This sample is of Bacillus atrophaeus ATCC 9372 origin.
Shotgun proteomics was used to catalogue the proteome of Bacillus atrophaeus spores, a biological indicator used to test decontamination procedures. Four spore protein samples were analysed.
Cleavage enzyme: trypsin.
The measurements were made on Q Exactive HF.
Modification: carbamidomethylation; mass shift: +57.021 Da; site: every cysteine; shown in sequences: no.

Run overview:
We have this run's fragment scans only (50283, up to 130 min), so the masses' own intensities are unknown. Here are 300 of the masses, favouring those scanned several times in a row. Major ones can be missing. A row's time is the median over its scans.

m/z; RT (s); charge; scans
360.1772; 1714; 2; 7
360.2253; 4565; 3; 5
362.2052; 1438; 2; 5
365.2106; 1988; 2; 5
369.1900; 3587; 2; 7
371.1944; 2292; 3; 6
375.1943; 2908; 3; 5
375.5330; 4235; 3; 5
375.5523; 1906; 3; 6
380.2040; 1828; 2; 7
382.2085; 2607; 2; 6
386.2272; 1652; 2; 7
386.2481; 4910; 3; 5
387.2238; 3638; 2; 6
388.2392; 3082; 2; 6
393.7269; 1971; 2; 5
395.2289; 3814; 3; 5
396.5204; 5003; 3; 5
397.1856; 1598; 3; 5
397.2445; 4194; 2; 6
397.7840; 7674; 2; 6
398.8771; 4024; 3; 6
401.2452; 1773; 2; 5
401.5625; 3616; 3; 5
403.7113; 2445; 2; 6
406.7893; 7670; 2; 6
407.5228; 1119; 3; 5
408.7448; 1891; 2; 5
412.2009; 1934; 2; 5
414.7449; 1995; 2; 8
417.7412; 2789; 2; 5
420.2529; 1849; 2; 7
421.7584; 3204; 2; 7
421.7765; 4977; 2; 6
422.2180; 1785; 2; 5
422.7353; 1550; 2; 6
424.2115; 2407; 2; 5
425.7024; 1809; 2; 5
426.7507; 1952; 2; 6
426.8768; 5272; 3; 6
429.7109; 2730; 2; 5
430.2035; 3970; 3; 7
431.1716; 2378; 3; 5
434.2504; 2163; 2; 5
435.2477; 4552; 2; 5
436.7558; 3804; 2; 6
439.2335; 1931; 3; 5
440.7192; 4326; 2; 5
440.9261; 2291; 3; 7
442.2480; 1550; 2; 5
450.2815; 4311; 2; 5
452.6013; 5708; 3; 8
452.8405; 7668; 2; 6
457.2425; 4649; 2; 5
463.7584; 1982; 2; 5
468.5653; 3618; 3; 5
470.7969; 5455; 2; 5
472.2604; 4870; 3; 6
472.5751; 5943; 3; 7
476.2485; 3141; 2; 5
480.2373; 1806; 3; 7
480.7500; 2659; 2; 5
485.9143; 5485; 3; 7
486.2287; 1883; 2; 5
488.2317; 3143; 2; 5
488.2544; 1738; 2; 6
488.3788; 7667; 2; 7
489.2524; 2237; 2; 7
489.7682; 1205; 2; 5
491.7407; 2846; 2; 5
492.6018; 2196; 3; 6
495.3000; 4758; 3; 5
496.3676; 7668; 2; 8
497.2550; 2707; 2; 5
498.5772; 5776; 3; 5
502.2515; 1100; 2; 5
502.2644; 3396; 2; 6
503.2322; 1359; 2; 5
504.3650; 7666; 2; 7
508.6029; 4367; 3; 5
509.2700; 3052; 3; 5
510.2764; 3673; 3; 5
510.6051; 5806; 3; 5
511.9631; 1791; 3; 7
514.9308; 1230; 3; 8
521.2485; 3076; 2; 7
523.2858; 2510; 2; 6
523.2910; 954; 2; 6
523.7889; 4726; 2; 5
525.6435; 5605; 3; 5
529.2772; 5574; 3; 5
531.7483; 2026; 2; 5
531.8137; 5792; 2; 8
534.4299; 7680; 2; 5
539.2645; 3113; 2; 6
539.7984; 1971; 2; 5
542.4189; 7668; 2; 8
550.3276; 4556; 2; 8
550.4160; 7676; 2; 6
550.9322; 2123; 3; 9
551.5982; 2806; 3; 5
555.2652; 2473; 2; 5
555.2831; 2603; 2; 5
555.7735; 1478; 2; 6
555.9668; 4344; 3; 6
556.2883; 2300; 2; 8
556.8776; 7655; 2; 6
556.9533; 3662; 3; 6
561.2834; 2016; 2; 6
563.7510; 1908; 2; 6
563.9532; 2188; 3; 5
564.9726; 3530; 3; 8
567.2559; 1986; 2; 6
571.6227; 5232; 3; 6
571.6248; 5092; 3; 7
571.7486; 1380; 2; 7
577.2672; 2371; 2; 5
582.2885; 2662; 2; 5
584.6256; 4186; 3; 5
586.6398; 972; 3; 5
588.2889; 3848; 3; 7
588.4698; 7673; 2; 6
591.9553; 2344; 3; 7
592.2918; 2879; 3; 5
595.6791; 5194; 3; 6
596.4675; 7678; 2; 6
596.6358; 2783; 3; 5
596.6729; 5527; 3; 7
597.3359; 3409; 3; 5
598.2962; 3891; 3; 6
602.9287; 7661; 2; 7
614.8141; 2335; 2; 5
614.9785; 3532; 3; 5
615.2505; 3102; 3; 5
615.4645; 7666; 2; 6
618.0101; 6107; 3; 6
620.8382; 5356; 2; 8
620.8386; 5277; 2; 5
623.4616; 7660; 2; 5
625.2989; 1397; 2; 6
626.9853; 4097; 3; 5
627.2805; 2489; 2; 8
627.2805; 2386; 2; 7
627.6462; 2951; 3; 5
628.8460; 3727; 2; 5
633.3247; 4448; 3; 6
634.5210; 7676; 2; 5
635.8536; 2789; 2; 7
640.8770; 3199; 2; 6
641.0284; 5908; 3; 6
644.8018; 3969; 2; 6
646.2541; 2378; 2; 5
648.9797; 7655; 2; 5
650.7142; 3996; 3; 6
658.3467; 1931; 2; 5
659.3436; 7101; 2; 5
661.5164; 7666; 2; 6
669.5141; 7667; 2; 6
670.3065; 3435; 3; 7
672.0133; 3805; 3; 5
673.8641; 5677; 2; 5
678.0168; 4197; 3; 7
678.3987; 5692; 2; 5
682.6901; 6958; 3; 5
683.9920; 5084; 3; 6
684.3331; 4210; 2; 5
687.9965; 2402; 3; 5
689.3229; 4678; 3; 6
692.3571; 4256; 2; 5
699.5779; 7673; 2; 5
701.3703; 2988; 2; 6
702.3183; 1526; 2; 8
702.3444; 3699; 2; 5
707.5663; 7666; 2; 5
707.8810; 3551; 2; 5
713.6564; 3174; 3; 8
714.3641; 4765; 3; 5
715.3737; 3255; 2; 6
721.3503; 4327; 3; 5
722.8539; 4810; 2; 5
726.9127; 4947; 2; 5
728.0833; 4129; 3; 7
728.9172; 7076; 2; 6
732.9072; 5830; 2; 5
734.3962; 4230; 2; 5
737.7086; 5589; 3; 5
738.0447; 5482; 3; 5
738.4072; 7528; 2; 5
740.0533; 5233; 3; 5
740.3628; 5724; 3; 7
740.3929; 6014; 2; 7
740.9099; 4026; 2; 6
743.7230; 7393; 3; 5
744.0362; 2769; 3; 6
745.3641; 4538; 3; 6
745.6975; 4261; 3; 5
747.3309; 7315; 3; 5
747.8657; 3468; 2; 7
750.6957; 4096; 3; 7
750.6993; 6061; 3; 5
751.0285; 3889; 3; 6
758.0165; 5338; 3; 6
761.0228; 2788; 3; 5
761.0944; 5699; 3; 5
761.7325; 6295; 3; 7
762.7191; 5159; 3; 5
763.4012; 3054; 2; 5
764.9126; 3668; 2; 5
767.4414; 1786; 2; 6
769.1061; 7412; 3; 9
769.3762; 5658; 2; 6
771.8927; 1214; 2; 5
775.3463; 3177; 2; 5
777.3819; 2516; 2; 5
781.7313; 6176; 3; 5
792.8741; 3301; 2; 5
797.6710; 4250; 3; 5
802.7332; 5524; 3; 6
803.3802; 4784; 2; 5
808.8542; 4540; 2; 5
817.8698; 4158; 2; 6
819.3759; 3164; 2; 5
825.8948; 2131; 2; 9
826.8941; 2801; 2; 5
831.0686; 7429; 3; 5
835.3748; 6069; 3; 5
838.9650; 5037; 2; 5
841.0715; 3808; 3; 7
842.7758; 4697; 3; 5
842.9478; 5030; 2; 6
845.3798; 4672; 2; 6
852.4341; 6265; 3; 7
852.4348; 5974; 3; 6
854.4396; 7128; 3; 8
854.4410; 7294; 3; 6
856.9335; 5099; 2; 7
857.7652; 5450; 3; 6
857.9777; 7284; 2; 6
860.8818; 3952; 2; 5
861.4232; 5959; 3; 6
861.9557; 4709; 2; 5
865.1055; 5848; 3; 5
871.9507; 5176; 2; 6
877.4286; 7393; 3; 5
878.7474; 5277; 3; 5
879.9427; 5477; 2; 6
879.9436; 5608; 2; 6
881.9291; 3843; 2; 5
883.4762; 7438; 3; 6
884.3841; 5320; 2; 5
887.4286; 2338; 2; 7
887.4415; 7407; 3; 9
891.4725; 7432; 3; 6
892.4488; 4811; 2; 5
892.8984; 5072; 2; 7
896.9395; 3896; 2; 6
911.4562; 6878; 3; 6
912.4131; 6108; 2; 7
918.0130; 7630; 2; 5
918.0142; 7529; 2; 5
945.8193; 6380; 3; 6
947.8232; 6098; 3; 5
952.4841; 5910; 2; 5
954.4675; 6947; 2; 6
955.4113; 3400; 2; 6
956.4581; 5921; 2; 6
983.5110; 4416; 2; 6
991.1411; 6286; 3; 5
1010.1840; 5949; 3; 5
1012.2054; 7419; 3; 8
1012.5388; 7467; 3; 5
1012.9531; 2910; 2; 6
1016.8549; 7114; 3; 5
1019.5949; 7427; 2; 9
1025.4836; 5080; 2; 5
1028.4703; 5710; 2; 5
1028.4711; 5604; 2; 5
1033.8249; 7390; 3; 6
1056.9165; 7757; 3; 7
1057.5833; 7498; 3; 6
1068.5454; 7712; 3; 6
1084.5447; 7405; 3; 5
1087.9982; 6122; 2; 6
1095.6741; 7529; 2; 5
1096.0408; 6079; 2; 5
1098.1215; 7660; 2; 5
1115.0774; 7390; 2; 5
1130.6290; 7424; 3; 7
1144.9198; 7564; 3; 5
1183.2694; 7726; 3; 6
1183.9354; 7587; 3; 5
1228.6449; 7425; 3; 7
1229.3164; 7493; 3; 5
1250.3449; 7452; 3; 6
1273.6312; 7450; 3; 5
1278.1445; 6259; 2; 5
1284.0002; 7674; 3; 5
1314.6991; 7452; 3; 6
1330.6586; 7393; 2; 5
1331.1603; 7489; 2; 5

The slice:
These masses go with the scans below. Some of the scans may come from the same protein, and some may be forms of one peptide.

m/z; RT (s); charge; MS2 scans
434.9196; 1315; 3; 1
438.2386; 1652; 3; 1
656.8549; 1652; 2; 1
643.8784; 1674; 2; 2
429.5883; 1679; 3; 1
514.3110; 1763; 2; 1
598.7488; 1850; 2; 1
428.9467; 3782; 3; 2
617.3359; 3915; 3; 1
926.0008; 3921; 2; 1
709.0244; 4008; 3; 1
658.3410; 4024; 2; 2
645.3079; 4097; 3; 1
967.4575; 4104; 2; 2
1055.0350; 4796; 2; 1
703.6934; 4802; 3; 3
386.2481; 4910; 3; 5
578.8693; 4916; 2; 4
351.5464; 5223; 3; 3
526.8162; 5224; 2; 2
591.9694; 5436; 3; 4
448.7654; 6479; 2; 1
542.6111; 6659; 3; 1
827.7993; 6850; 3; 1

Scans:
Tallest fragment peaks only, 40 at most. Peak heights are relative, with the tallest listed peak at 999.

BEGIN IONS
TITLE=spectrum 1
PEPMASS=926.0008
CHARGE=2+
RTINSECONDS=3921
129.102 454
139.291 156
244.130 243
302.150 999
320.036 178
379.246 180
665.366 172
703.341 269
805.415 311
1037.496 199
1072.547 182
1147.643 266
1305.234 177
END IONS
Likeliest peptide: LKHSQALANALGTDKPW selected as M+1 - 90%
From: YkhA (BATR1942_04200, A0ABN3Z8I7)
Peak annotations: y2 +PW (302.150); y6 (703.341); y10 (1072.547); b3 +LKH (379.246); b6 +SQA (665.366); b11 (1147.643); int DK (244.130)

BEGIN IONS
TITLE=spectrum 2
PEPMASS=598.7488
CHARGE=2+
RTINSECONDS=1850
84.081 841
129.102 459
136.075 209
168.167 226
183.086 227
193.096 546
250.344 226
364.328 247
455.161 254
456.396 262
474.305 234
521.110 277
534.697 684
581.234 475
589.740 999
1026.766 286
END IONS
Likeliest peptide: no reliable match

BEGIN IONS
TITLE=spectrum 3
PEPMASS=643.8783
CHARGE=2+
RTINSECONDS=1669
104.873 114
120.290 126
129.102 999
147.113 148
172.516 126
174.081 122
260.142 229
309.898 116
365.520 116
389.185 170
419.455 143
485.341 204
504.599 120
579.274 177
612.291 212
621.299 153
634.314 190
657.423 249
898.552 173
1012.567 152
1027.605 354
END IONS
Likeliest peptide: MKEQITAPIKK - 99%
From: serine-type D-Ala-D-Ala carboxypeptidase (BATR1942_10020, A0ABM5LYH5)
Peak annotations: y1 +K (147.113); y4 +PIK (485.341); y6 +TA (657.423); y9 +EQI (1027.605); b2 +MK (260.142); b3 +E (389.185); b9 (1012.567); y1-18 (129.102)

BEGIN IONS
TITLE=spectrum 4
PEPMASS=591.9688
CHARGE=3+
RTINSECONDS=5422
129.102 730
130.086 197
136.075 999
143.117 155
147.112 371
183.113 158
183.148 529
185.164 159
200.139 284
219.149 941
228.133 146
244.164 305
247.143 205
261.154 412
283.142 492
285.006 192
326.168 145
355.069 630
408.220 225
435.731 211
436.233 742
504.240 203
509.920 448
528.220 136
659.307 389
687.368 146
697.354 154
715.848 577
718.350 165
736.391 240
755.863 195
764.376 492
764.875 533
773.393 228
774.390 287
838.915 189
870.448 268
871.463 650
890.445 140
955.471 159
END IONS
Likeliest peptide: VFPLDTNNHNTLFGGK - 90%
From: YkhA (BATR1942_04200, A0ABN3Z8I7)
Peak annotations: y1 +K (147.112); y3 +GG (261.154); y4 +F (408.220); y7 +NTL (736.391); y12^2 (659.307); y13^2 +L (715.848); y14^2 +P (764.376); y14^3 (509.920); b2 +VF (247.143); y1-18 (129.102); y1-17 (130.086); y14-17^2 (755.863); a2 (219.149); int PLD (326.168); y14^2+i (764.875)

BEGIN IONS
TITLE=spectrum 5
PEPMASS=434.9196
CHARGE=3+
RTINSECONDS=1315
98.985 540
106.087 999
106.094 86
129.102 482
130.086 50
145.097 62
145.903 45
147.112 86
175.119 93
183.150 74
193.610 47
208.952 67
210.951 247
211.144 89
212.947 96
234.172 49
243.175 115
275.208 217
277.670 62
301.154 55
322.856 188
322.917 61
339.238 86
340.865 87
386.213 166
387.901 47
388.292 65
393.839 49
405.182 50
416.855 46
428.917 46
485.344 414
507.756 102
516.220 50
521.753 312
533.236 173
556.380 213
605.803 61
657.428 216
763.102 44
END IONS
Relative to scan 3, the neutral mass is about 15.99 Da heavier. Shared peaks include that scan's y1, y4 and y6. Moved by the same mass: scan 3's b3 to 405.182.
Likeliest peptide: M[+15.9949]KEQITAPIKK - 99%
From: serine-type D-Ala-D-Ala carboxypeptidase (BATR1942_10020, A0ABM5LYH5)
Peak annotations: y1 +K (147.112); y2 +K (275.208); y3 +I (388.292); y4 +P (485.344); y4^2 (243.175); y5 +A (556.380); y6 +T (657.428); b3 +M[+15.9949]KE (405.182); b4 +Q (533.236); y1-18 (129.102); y1-17 (130.086); parent-18^3 (428.917); int PIK (339.238)

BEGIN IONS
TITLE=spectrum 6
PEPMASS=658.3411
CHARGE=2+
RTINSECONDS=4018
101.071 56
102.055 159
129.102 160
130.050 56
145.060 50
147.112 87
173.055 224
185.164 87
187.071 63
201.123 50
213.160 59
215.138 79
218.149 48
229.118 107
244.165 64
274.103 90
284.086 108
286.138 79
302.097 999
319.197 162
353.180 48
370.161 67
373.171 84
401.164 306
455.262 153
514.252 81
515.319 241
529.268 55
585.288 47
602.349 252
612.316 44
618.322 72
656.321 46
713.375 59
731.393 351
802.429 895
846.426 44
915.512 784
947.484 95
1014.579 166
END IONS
Likeliest peptide: DGEVLAESPVTAK - 99%
From: serine-type D-Ala-D-Ala carboxypeptidase (BATR1942_10020, A0ABM5LYH5)
Peak annotations: y1 +K (147.112); y2 +A (218.149); y3 +T (319.197); y5 +PV (515.319); y6 +S (602.349); y7 +E (731.393); y8 +A (802.429); y9 +L (915.512); y10 +V (1014.579); b2 +DG (173.055); b3 +E (302.097); b4 +V (401.164); b5 +L (514.252); b6 +A (585.288); y1-18 (129.102); y2-17 (201.123); y7-18 (713.375); b3-18 (284.086); a2 (145.060); a3 (274.103); a4 (373.171); int VL-28 (185.164); int GE (187.071); int VL (213.160); int EV (229.118); int GEV (286.138); immonium E (102.055)

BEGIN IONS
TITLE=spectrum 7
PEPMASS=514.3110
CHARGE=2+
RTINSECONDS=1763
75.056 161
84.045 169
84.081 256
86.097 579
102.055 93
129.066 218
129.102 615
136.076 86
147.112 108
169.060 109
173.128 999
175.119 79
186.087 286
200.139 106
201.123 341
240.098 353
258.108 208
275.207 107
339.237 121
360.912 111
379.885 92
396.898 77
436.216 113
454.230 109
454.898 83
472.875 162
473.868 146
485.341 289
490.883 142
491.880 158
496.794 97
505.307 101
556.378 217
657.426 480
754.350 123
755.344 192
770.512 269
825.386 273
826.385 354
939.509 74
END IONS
Compared with scan 3, this peptide measures about 259.13 Da lighter. Recurring here: scan 3's y1, y4 and y6.
Likeliest peptide: EQITAPIKK - 99%
From: serine-type D-Ala-D-Ala carboxypeptidase (BATR1942_10020, A0ABM5LYH5)
Peak annotations: y1 +K (147.112); y2 +K (275.207); y4 +PI (485.341); y5 +A (556.378); y6 +T (657.426); y7 +I (770.512); b2 +EQ (258.108); y1-18 (129.102); b2-18 (240.098); b4-18 (454.230); a1 (102.055); parent-18^2 (505.307); int PIK (339.237); immonium E-18 (84.045); immonium K-17 (84.081); immonium L/I (86.097)

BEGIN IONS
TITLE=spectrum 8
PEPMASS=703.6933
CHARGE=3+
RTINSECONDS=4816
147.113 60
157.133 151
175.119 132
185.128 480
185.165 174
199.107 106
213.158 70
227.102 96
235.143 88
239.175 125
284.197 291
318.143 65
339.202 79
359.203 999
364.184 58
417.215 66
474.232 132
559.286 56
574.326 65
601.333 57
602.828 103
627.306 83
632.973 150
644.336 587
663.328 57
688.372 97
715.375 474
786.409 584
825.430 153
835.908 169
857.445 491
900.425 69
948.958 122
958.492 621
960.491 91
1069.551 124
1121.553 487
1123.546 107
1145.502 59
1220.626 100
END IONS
Likeliest peptide: IVPETEEEIMLHNTAVQR - 90%
From: YkhA (BATR1942_04200, A0ABN3Z8I7)
Peak annotations: y1 +R (175.119); y5 (574.326); y6 +N (688.372); y7 +H (825.430); y9 +ML (1069.551); y14^2 (835.908); y15^2 +E (900.425); y16^2 +P (948.958); y16^3 (632.973); b2 +IV (213.158); a2 (185.165)
Likely co-fragmented peptide: LAVYTAAAGIDPSR, charge 2, m/z 702.88; its peaks: b2 (185.128); b3 (284.197); y3 (359.203); y4 (474.232); y6 (644.336); y8 (786.409); y9 (857.445); y10 (958.492); y11 (1121.553); y12 (1220.626)

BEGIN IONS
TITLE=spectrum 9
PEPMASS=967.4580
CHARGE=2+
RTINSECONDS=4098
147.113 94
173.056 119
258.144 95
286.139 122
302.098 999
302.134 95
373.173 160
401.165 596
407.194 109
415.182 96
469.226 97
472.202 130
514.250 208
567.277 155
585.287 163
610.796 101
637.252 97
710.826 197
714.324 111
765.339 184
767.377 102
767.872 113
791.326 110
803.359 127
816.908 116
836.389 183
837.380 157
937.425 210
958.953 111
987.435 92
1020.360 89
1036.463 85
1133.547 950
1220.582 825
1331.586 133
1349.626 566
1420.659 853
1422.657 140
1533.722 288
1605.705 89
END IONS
Compared with scan 6, this peptide measures about 618.23 Da heavier. Shared peaks include that scan's b2, b3, b4, b5, b6 and y1. Moved by the same mass: scan 6's y2 to 836.389 (y7 here), y3 to 937.425 (y8 here), y5 to 1133.547 (y10 here), y6 to 1220.582 (y11 here), y7 to 1349.626 (y12 here).
Likeliest peptide: DGEVLAESPVTAKDDMEK - 99%
From: serine-type D-Ala-D-Ala carboxypeptidase (BATR1942_10020, A0ABM5LYH5)
Peak annotations: y1 +K (147.113); y3 +ME (407.194); y5 +DD (637.252); y6 +K (765.339); y7 +A (836.389); y8 +T (937.425); y10 +PV (1133.547); y10^2 (567.277); y11 +S (1220.582); y11^2 (610.796); y12 +E (1349.626); y13 +A (1420.659); y13^2 (710.826); y14 +L (1533.722); y14^2 (767.377); y15^2 +V (816.908); b2 +DG (173.056); b3 +E (302.098); b4 +V (401.165); b5 +L (514.250); b6 +A (585.287); b7 +E (714.324); y2-18 (258.144); a4 (373.173); parent-17^2 (958.953); int GEV (286.139); y14^2+i (767.872)

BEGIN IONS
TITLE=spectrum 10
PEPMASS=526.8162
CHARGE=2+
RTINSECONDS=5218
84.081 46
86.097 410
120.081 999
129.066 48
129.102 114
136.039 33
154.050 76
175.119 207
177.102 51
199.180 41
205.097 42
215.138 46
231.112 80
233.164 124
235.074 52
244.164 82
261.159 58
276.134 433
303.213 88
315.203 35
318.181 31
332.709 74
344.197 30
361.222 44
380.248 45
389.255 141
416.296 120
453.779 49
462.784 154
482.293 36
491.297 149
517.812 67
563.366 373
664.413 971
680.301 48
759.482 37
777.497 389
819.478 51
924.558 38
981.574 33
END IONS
Likeliest peptide: AGFLTFLKR - 99%
From: serine-type D-Ala-D-Ala carboxypeptidase (BATR1942_10020, A0ABM5LYH5)
Peak annotations: y1 +R (175.119); y2 +K (303.213); y3 +L (416.296); y4 +F (563.366); y5 +T (664.413); y5^2 (332.709); y6 +L (777.497); y6^2 (389.255); y7 +F (924.558); y7^2 (462.784); y8^2 +G (491.297); b2 +AG (129.066); b3 +F (276.134); y6-18 (759.482); y6-18^2 (380.248); y7-18^2 (453.779); y8-18^2 (482.293); parent-18^2 (517.812); int GF-28 (177.102); int GF (205.097); int LT (215.138); int FL-28 (233.164); int FL (261.159); int GFL (318.181); immonium K-17 (84.081); immonium L/I (86.097); immonium F (120.081)

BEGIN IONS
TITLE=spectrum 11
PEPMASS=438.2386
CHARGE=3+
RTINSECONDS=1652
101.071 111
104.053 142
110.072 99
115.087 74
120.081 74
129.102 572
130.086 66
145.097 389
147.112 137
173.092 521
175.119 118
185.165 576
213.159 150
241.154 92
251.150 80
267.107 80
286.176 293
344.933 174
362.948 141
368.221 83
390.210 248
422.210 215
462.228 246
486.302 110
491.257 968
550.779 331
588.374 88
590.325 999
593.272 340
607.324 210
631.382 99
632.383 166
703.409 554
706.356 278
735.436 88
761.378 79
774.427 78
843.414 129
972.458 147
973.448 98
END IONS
Likeliest peptide: VIKEHLMTGER - 99%
From: YkhA (BATR1942_04200, A0ABN3Z8I7)
Peak annotations: y1 +R (175.119); y4 +TGE (462.228); y5 +M (593.272); y6 +L (706.356); y7 +H (843.414); y7^2 (422.210); y8 +E (972.458); y9^2 +K (550.779); y10^2 +I (607.324); b2 +VI (213.159); b5-17 (590.325); b6-17 (703.409); a2 (185.165); int HL (251.150); int EH (267.107); immonium M (104.053); immonium H (110.072)

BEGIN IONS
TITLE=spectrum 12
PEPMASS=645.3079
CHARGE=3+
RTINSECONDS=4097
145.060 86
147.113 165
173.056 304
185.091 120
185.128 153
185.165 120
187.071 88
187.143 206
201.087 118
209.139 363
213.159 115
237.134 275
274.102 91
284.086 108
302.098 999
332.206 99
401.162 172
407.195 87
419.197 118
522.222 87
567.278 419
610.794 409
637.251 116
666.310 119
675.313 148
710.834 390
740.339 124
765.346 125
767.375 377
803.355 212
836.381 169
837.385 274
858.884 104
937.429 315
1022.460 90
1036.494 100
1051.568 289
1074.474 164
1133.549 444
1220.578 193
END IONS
Same neutral mass as scan 9, in a different charge state and at about the same time. Recurring here: scan 9's y7, y8, y10, y10^2, y11, y11^2, y13^2 and y14^2.
Likeliest peptide: DGEVLAESPVTAKDDMEK - 99%
From: serine-type D-Ala-D-Ala carboxypeptidase (BATR1942_10020, A0ABM5LYH5)
Peak annotations: y1 +K (147.113); y3 +ME (407.195); y4 +D (522.222); y5 +D (637.251); y6 +K (765.346); y7 +A (836.381); y8 +T (937.429); y9 +V (1036.494); y10 +P (1133.549); y10^2 (567.278); y11 +S (1220.578); y11^2 (610.794); y12^2 +E (675.313); y13^2 +A (710.834); y14^2 +L (767.375); b2 +DG (173.056); b3 +E (302.098); b4 +V (401.162); y12-18^2 (666.310); b3-18 (284.086); a2 (145.060); a3 (274.102); int SP (185.091); int LA (185.128); int VL-28 (185.165); int GE (187.071); int AE (201.087); int VL (213.159)

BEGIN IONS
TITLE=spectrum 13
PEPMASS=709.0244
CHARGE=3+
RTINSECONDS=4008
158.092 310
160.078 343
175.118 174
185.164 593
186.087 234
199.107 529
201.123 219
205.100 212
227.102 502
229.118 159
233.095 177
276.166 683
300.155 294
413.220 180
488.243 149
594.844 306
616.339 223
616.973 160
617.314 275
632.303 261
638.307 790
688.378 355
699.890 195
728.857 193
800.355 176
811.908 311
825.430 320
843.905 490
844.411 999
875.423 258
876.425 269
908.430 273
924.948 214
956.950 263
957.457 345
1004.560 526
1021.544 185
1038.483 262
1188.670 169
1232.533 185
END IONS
Compared with scan 8, the neutral mass is about 15.99 Da heavier. The peaks in common include scan 8's y1, y6 and y7. Shifted by that mass, divided by the ion's charge: that scan's y14^2 to 843.905, y15^2 to 908.430, y16^2 to 956.950, y16^3 to 638.307.
Likeliest peptide: IVPETEEEIM[+15.9949]LHNTAVQR - 90%
From: YkhA (BATR1942_04200, A0ABN3Z8I7)
Peak annotations: y1 +R (175.118); y6 (688.378); y7 +H (825.430); y7^2 (413.220); y12^2 (728.857); y14^2 +TE (843.905); y15^2 +E (908.430); y16^2 +P (956.950); y16^3 (638.307); y1-17 (158.092); y9-64 (1021.544); y14-64^2 (811.908); y15-64^2 (876.425); a2 (185.164); y16^2+i (957.457)

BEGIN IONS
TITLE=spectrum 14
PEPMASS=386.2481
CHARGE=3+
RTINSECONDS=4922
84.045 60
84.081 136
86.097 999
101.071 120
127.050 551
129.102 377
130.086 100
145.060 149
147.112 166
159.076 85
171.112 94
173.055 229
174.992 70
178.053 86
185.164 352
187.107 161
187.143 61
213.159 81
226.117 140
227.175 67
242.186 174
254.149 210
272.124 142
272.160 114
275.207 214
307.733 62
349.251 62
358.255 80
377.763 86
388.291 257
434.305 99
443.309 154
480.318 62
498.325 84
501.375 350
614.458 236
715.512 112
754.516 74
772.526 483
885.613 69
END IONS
Likeliest peptide: GDVLGTLILKK - 99%
From: serine-type D-Ala-D-Ala carboxypeptidase (BATR1942_10020, A0ABM5LYH5)
Peak annotations: y1 +K (147.112); y2 +K (275.207); y3 +L (388.291); y4 +I (501.375); y5 +L (614.458); y5^2 (307.733); y6 +T (715.512); y6^2 (358.255); y7 +G (772.526); y8 +L (885.613); y8^2 (443.309); b2 +GD (173.055); b3 +V (272.124); y1-18 (129.102); y1-17 (130.086); y6-18^2 (349.251); y7-18 (754.516); y7-18^2 (377.763); y8-18^2 (434.305); a2 (145.060); int GT (159.076); int LG (171.112); int VL-28 (185.164); int VL (213.159); int LI (227.175); int LK (242.186); int LGT-18 (254.149); int LGT (272.160); immonium K-17 (84.081); immonium L/I (86.097)

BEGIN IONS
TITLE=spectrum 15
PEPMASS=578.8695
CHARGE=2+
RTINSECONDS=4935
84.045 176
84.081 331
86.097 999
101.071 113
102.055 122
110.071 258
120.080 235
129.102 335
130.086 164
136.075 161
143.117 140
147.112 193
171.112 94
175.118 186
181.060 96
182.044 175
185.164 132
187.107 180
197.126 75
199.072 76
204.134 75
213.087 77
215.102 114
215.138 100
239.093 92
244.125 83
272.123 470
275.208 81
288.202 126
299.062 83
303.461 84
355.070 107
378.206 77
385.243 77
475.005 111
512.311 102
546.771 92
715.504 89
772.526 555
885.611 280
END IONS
The same neutral mass as scan 14, at another charge and at about the same time. Recurring here: scan 14's b3, y1, y2, y6, y7 and y8.
Likeliest peptide: GDVLGTLILKK - 99%
From: serine-type D-Ala-D-Ala carboxypeptidase (BATR1942_10020, A0ABM5LYH5)
Peak annotations: y1 +K (147.112); y2 +K (275.208); y6 (715.504); y7 +G (772.526); y8 +L (885.611); b3 +GDV (272.123); y1-18 (129.102); y1-17 (130.086); a3 (244.125); int LG-28 (143.117); int LG (171.112); int DV-28 (187.107); int TL-18 (197.126); int DV (215.102); int TL (215.138); int LGTL (385.243); immonium K-17 (84.081); immonium L/I (86.097)

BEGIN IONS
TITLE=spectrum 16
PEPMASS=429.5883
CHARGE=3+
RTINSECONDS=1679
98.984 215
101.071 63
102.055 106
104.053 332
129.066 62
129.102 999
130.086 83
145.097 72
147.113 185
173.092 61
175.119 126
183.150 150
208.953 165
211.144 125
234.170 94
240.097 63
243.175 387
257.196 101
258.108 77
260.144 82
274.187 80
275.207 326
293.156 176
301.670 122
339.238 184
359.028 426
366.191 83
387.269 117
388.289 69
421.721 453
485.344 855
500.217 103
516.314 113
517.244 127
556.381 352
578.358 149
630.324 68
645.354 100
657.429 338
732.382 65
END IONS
Same neutral mass as scan 3, in a different charge state and at about the same time. The peaks in common include scan 3's b2, y1, y4 and y6.
Likeliest peptide: MKEQITAPIKK - 99%
From: serine-type D-Ala-D-Ala carboxypeptidase (BATR1942_10020, A0ABM5LYH5)
Peak annotations: y1 +K (147.113); y2 +K (275.207); y3 +I (388.289); y4 +P (485.344); y4^2 (243.175); y5 +A (556.381); y6 +T (657.429); y10^2 (578.358); b2 +MK (260.144); b4 +EQ (517.244); b5 +I (630.324); b6^2 +T (366.191); y1-18 (129.102); y1-17 (130.086); y2-18 (257.196); b4-17 (500.217); int TA-28 (145.097); int TA (173.092); int PI-28 (183.150); int PI (211.144); int EQ-18 (240.097); int EQ (258.108); int PIK (339.238); immonium Q (101.071); immonium E (102.055); immonium M (104.053)

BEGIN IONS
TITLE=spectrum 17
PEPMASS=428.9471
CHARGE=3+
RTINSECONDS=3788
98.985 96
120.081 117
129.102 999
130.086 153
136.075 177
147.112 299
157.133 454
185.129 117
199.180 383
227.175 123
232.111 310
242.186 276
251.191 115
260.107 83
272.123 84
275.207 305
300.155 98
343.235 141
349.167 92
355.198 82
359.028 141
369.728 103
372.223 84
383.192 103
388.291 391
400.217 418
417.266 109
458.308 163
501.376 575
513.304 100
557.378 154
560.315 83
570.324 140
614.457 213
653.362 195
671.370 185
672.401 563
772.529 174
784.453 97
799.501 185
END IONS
Relative to scan 15, the neutral mass is about 128.10 Da heavier. Shared peaks include scan 15's y1, y2 and y7. Shifted by that mass: that scan's b3 to 400.217 (b4 here).
Likeliest peptide: KGDVLGTLILKK - 99%
From: serine-type D-Ala-D-Ala carboxypeptidase (BATR1942_10020, A0ABM5LYH5)
Peak annotations: y1 +K (147.112); y2 +K (275.207); y3 +L (388.291); y4 +I (501.376); y4^2 (251.191); y5 +L (614.457); y7 +GT (772.529); b4 (400.217); b5 +L (513.304); b6 +G (570.324); b7 +T (671.370); b8 +L (784.453); y1-18 (129.102); y1-17 (130.086); b4-17 (383.192); b7-18 (653.362); a4 (372.223); int GDV (272.123)

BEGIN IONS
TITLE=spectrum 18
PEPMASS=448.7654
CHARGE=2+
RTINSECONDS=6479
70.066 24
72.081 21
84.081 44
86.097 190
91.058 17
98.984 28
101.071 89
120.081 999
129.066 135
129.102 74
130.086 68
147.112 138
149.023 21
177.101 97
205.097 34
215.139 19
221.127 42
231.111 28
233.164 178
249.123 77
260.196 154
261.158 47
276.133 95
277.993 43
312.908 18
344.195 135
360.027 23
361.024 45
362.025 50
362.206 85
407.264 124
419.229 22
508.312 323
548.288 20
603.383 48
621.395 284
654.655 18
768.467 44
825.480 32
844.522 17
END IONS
Relative to scan 10, this peptide measures about 156.10 Da lighter. Shared peaks include scan 10's b2 and b3. Moved by the same mass: that scan's y2 to 147.112 (y1 here), y3 to 260.196 (y2 here), y4 to 407.264 (y3 here), y5 to 508.312 (y4 here), y6 to 621.395 (y5 here).
Likeliest peptide: AGFLTFLK - 99%
From: serine-type D-Ala-D-Ala carboxypeptidase (BATR1942_10020, A0ABM5LYH5)
Peak annotations: y1 +K (147.112); y2 +L (260.196); y3 +F (407.264); y4 +T (508.312); y5 +L (621.395); y6 +F (768.467); y7 +G (825.480); b2 +AG (129.066); b3 +F (276.133); y1-18 (129.102); y1-17 (130.086); y5-18 (603.383); a2 (101.071); int GF-28 (177.101); int GF (205.097); int LT (215.139); int TF-28 (221.127); int TF-18 (231.111); int FL-28 (233.164); int TF (249.123); int FL (261.158); int FLT-18 (344.195); int FLT (362.206); int GFLT (419.229); immonium K-17 (84.081); immonium L/I (86.097); immonium F (120.081)

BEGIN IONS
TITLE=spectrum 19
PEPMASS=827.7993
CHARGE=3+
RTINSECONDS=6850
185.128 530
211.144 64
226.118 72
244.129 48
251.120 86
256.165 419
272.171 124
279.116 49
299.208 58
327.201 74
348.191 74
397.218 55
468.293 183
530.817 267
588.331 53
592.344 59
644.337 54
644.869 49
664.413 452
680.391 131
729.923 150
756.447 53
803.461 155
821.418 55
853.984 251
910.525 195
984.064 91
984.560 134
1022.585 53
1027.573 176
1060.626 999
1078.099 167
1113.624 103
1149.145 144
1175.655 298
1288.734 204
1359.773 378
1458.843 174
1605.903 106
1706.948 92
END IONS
Likeliest peptide: ALAATSFLTFVALDPNGKPVPVPR - 99%
From: YkhA (BATR1942_04200, A0ABN3Z8I7)
Peak annotations: y2 +PR (272.171); y4 +PV (468.293); y6 +PV (664.413); y10 (1060.626); y10^2 (530.817); y11 +D (1175.655); y11^2 (588.331); y12 +L (1288.734); y12^2 (644.869); y13 +A (1359.773); y13^2 (680.391); y14 +V (1458.843); y14^2 (729.923); y15 +F (1605.903); y15^2 (803.461); y16 +T (1706.948); y16^2 (853.984); y17^2 +L (910.525); y18^2 +F (984.064); y19^2 +S (1027.573); y20^2 +T (1078.099); y21^2 +A (1113.624); y22^2 +A (1149.145); b2 +AL (185.128); b3 +A (256.165); b4 +A (327.201); b7-18 (644.337); a4 (299.208); int AAT-18 (226.118); int AAT (244.129); int SFL (348.191); int PNGK (397.218); y18^2+i (984.560)

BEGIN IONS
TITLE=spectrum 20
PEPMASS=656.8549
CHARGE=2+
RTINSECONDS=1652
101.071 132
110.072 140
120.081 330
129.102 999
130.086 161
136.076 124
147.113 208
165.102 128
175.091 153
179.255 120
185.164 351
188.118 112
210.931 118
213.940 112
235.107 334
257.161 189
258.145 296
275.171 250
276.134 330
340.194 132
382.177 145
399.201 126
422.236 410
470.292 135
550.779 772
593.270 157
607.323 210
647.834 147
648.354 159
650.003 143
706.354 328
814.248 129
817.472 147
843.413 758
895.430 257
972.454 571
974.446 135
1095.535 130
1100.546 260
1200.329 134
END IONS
The same neutral mass as scan 11, in a different charge state and at about the same time. Shared peaks include that scan's y5, y6, y7, y8, y9^2 and y10^2.
Likeliest peptide: VIKEHLMTGER - 99%
From: YkhA (BATR1942_04200, A0ABN3Z8I7)
Peak annotations: y5 (593.270); y6 +L (706.354); y7 +H (843.413); y8 +E (972.454); y9 +K (1100.546); y9^2 (550.779); y10^2 +I (607.323); b4 (470.292); a2 (185.164); immonium H (110.072)

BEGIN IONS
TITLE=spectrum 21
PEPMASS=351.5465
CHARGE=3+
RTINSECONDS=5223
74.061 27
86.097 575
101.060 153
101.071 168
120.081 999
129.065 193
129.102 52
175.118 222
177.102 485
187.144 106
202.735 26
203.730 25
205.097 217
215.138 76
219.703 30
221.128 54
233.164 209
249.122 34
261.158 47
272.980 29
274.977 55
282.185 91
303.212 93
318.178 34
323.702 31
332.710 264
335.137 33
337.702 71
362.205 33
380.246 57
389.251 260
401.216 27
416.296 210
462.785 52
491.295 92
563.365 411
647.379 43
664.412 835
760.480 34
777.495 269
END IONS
Same neutral mass as scan 10, at another charge and at about the same time. Recurring here: that scan's y3, y4, y5, y5^2, y6, y6^2, y7^2 and y8^2.
Likeliest peptide: AGFLTFLKR - 99%
From: serine-type D-Ala-D-Ala carboxypeptidase (BATR1942_10020, A0ABM5LYH5)
Peak annotations: y1 +R (175.118); y2 +K (303.212); y3 +L (416.296); y4 +F (563.365); y4^2 (282.185); y5 +T (664.412); y5^2 (332.710); y6 +L (777.495); y6^2 (389.251); y7^2 +F (462.785); y8^2 +G (491.295); b2 +AG (129.065); y5-17 (647.379); y5-18^2 (323.702); y6-18^2 (380.246); a2 (101.071); int GF-28 (177.102); int LT-28 (187.144); int GF (205.097); int LT (215.138); int TF-28 (221.128); int FL-28 (233.164); int TF (249.122); int FL (261.158); int GFL (318.178); int FLT (362.205); immonium T (74.061); immonium L/I (86.097); immonium F (120.081)

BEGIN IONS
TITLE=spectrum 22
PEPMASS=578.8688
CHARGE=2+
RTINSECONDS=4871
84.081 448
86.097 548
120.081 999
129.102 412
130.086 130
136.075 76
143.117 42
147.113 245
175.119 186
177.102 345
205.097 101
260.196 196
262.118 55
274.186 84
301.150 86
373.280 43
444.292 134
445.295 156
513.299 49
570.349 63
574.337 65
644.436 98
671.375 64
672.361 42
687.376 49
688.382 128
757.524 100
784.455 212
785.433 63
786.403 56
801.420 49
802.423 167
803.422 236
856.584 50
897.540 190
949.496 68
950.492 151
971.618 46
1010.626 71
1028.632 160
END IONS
Against scan 17, the neutral mass is about 128.10 Da lighter. Recurring here: scan 17's b5, b7, b8 and y1. Shifted by that mass: that scan's y3 to 260.196 (y2 here), y4 to 373.280 (y3 here), y7 to 644.436 (y6 here).
Likeliest peptide: KGDVLGTLILK - 99%
From: serine-type D-Ala-D-Ala carboxypeptidase (BATR1942_10020, A0ABM5LYH5)
Peak annotations: y1 +K (147.113); y2 +L (260.196); y3 +I (373.280); y6 +GTL (644.436); y7 +L (757.524); y8 +V (856.584); y9 +D (971.618); y10 +G (1028.632); b3 +KGD (301.150); b5 +VL (513.299); b7 +GT (671.375); b8 +L (784.455); b9 +I (897.540); b10 +L (1010.626); y1-18 (129.102); y1-17 (130.086); parent-17^2 (570.349); immonium K-17 (84.081); immonium L/I (86.097)

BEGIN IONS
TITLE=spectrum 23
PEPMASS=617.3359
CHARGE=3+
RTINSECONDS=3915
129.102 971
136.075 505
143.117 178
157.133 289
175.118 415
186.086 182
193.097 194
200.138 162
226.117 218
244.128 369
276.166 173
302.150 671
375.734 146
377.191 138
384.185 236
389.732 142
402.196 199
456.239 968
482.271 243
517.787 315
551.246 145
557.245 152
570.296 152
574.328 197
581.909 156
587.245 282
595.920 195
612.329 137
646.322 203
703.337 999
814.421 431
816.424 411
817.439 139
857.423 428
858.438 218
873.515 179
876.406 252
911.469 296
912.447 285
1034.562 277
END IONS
Likeliest peptide: LKHSQALANALGTDKPW - 90%
From: YkhA (BATR1942_04200, A0ABN3Z8I7)
Peak annotations: y2 +PW (302.150); y5 +TDK (646.322); y6 +G (703.337); y7 +L (816.424); b7^2 (389.732); b9^2 +AN (482.271); b10 +A (1034.562); b10^2 (517.787); b11^2 +L (574.328); int GTDK (402.196)

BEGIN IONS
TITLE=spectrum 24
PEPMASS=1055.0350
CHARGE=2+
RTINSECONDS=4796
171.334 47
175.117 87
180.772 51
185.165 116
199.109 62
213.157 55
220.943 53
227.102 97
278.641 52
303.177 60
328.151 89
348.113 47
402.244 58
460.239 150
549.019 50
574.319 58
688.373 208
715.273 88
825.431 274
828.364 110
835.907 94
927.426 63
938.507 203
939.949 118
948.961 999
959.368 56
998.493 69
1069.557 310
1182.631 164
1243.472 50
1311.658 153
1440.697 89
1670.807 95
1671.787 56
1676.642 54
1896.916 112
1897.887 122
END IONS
The same neutral mass as scan 8, in a different charge state and at about the same time. The peaks in common include scan 8's b2, y1, y6, y7, y9, y14^2 and y16^2.
Likeliest peptide: IVPETEEEIMLHNTAVQR - 99%
From: YkhA (BATR1942_04200, A0ABN3Z8I7)
Peak annotations: y1 +R (175.117); y2 +Q (303.177); y3 +V (402.244); y6 +NTA (688.373); y7 +H (825.431); y8 +L (938.507); y9 +M (1069.557); y10 +I (1182.631); y11 +E (1311.658); y14 +TEE (1670.807); y14^2 (835.907); y16 +PE (1896.916); y16^2 (948.961); y17^2 +V (998.493); b2 +IV (213.157); b8 (927.426); y16-18^2 (939.949); a2 (185.165); int PE-28 (199.109); int PE (227.102); int PET (328.151); int PETEEE (715.273)

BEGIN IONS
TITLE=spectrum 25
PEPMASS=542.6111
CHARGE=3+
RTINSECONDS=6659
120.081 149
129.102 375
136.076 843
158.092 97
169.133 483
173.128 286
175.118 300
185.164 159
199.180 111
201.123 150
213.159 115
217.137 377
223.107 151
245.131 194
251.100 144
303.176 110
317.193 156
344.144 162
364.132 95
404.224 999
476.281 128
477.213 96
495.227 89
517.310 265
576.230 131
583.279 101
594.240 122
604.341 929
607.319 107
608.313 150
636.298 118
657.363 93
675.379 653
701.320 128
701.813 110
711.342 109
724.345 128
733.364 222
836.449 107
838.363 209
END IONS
Likeliest peptide: LMSYIDDIASISAAR - 99%
From: YkhA (BATR1942_04200, A0ABN3Z8I7)
Peak annotations: y1 +R (175.118); y3 +AA (317.193); y4 +S (404.224); y5 +I (517.310); y6 +S (604.341); y7 +A (675.379); b2 +LM (245.131); b4 +SY (495.227); b5 +I (608.313); b7 +DD (838.363); y1-17 (158.092); y7-18 (657.363); b4-18 (477.213); a2 (217.137); int SI-28 (173.128); int SI (201.123); int SY-28 (223.107); int SY (251.100); int IDD (344.144); immonium Y (136.076)

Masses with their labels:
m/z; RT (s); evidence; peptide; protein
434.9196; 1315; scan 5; M[+15.9949]KEQITAPIKK; serine-type D-Ala-D-Ala carboxypeptidase (A0ABM5LYH5)
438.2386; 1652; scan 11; VIKEHLMTGER; YkhA (A0ABN3Z8I7)
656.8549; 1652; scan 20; VIKEHLMTGER; YkhA (A0ABN3Z8I7)
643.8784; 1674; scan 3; MKEQITAPIKK; serine-type D-Ala-D-Ala carboxypeptidase (A0ABM5LYH5)
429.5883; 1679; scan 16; MKEQITAPIKK; serine-type D-Ala-D-Ala carboxypeptidase (A0ABM5LYH5)
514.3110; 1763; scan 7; EQITAPIKK; serine-type D-Ala-D-Ala carboxypeptidase (A0ABM5LYH5)
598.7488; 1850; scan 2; unknown; -
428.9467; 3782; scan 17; KGDVLGTLILKK; serine-type D-Ala-D-Ala carboxypeptidase (A0ABM5LYH5)
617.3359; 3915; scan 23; LKHSQALANALGTDKPW; YkhA (A0ABN3Z8I7)
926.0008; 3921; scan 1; LKHSQALANALGTDKPW selected as M+1; YkhA (A0ABN3Z8I7)
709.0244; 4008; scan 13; IVPETEEEIM[+15.9949]LHNTAVQR; YkhA (A0ABN3Z8I7)
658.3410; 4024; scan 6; DGEVLAESPVTAK; serine-type D-Ala-D-Ala carboxypeptidase (A0ABM5LYH5)
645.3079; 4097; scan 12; DGEVLAESPVTAKDDMEK; serine-type D-Ala-D-Ala carboxypeptidase (A0ABM5LYH5)
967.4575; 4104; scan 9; DGEVLAESPVTAKDDMEK; serine-type D-Ala-D-Ala carboxypeptidase (A0ABM5LYH5)
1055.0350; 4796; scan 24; IVPETEEEIMLHNTAVQR; YkhA (A0ABN3Z8I7)
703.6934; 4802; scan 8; IVPETEEEIMLHNTAVQR; YkhA (A0ABN3Z8I7)
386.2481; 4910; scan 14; GDVLGTLILKK; serine-type D-Ala-D-Ala carboxypeptidase (A0ABM5LYH5)
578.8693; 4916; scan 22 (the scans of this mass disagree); KGDVLGTLILK; serine-type D-Ala-D-Ala carboxypeptidase (A0ABM5LYH5)
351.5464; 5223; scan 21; AGFLTFLKR; serine-type D-Ala-D-Ala carboxypeptidase (A0ABM5LYH5)
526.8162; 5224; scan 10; AGFLTFLKR; serine-type D-Ala-D-Ala carboxypeptidase (A0ABM5LYH5)
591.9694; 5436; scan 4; VFPLDTNNHNTLFGGK; YkhA (A0ABN3Z8I7)
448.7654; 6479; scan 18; AGFLTFLK; serine-type D-Ala-D-Ala carboxypeptidase (A0ABM5LYH5)
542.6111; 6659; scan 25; LMSYIDDIASISAAR; YkhA (A0ABN3Z8I7)
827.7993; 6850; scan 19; ALAATSFLTFVALDPNGKPVPVPR; YkhA (A0ABN3Z8I7)

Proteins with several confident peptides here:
- Scans 1, 4, 8, 11, 13, 19, 20, 23, 24 and 25: 6 peptides of YkhA (BATR1942_04200, A0ABN3Z8I7). These scans cover residues 20-50, 96-148 and 156-172 of its 172 residues.
- Scans 3, 5, 6, 7, 9, 10, 12, 14, 15, 16, 17, 18, 21 and 22: 9 peptides of serine-type D-Ala-D-Ala carboxypeptidase (BATR1942_10020, A0ABM5LYH5). These scans cover residues 332-380 of its 389 residues.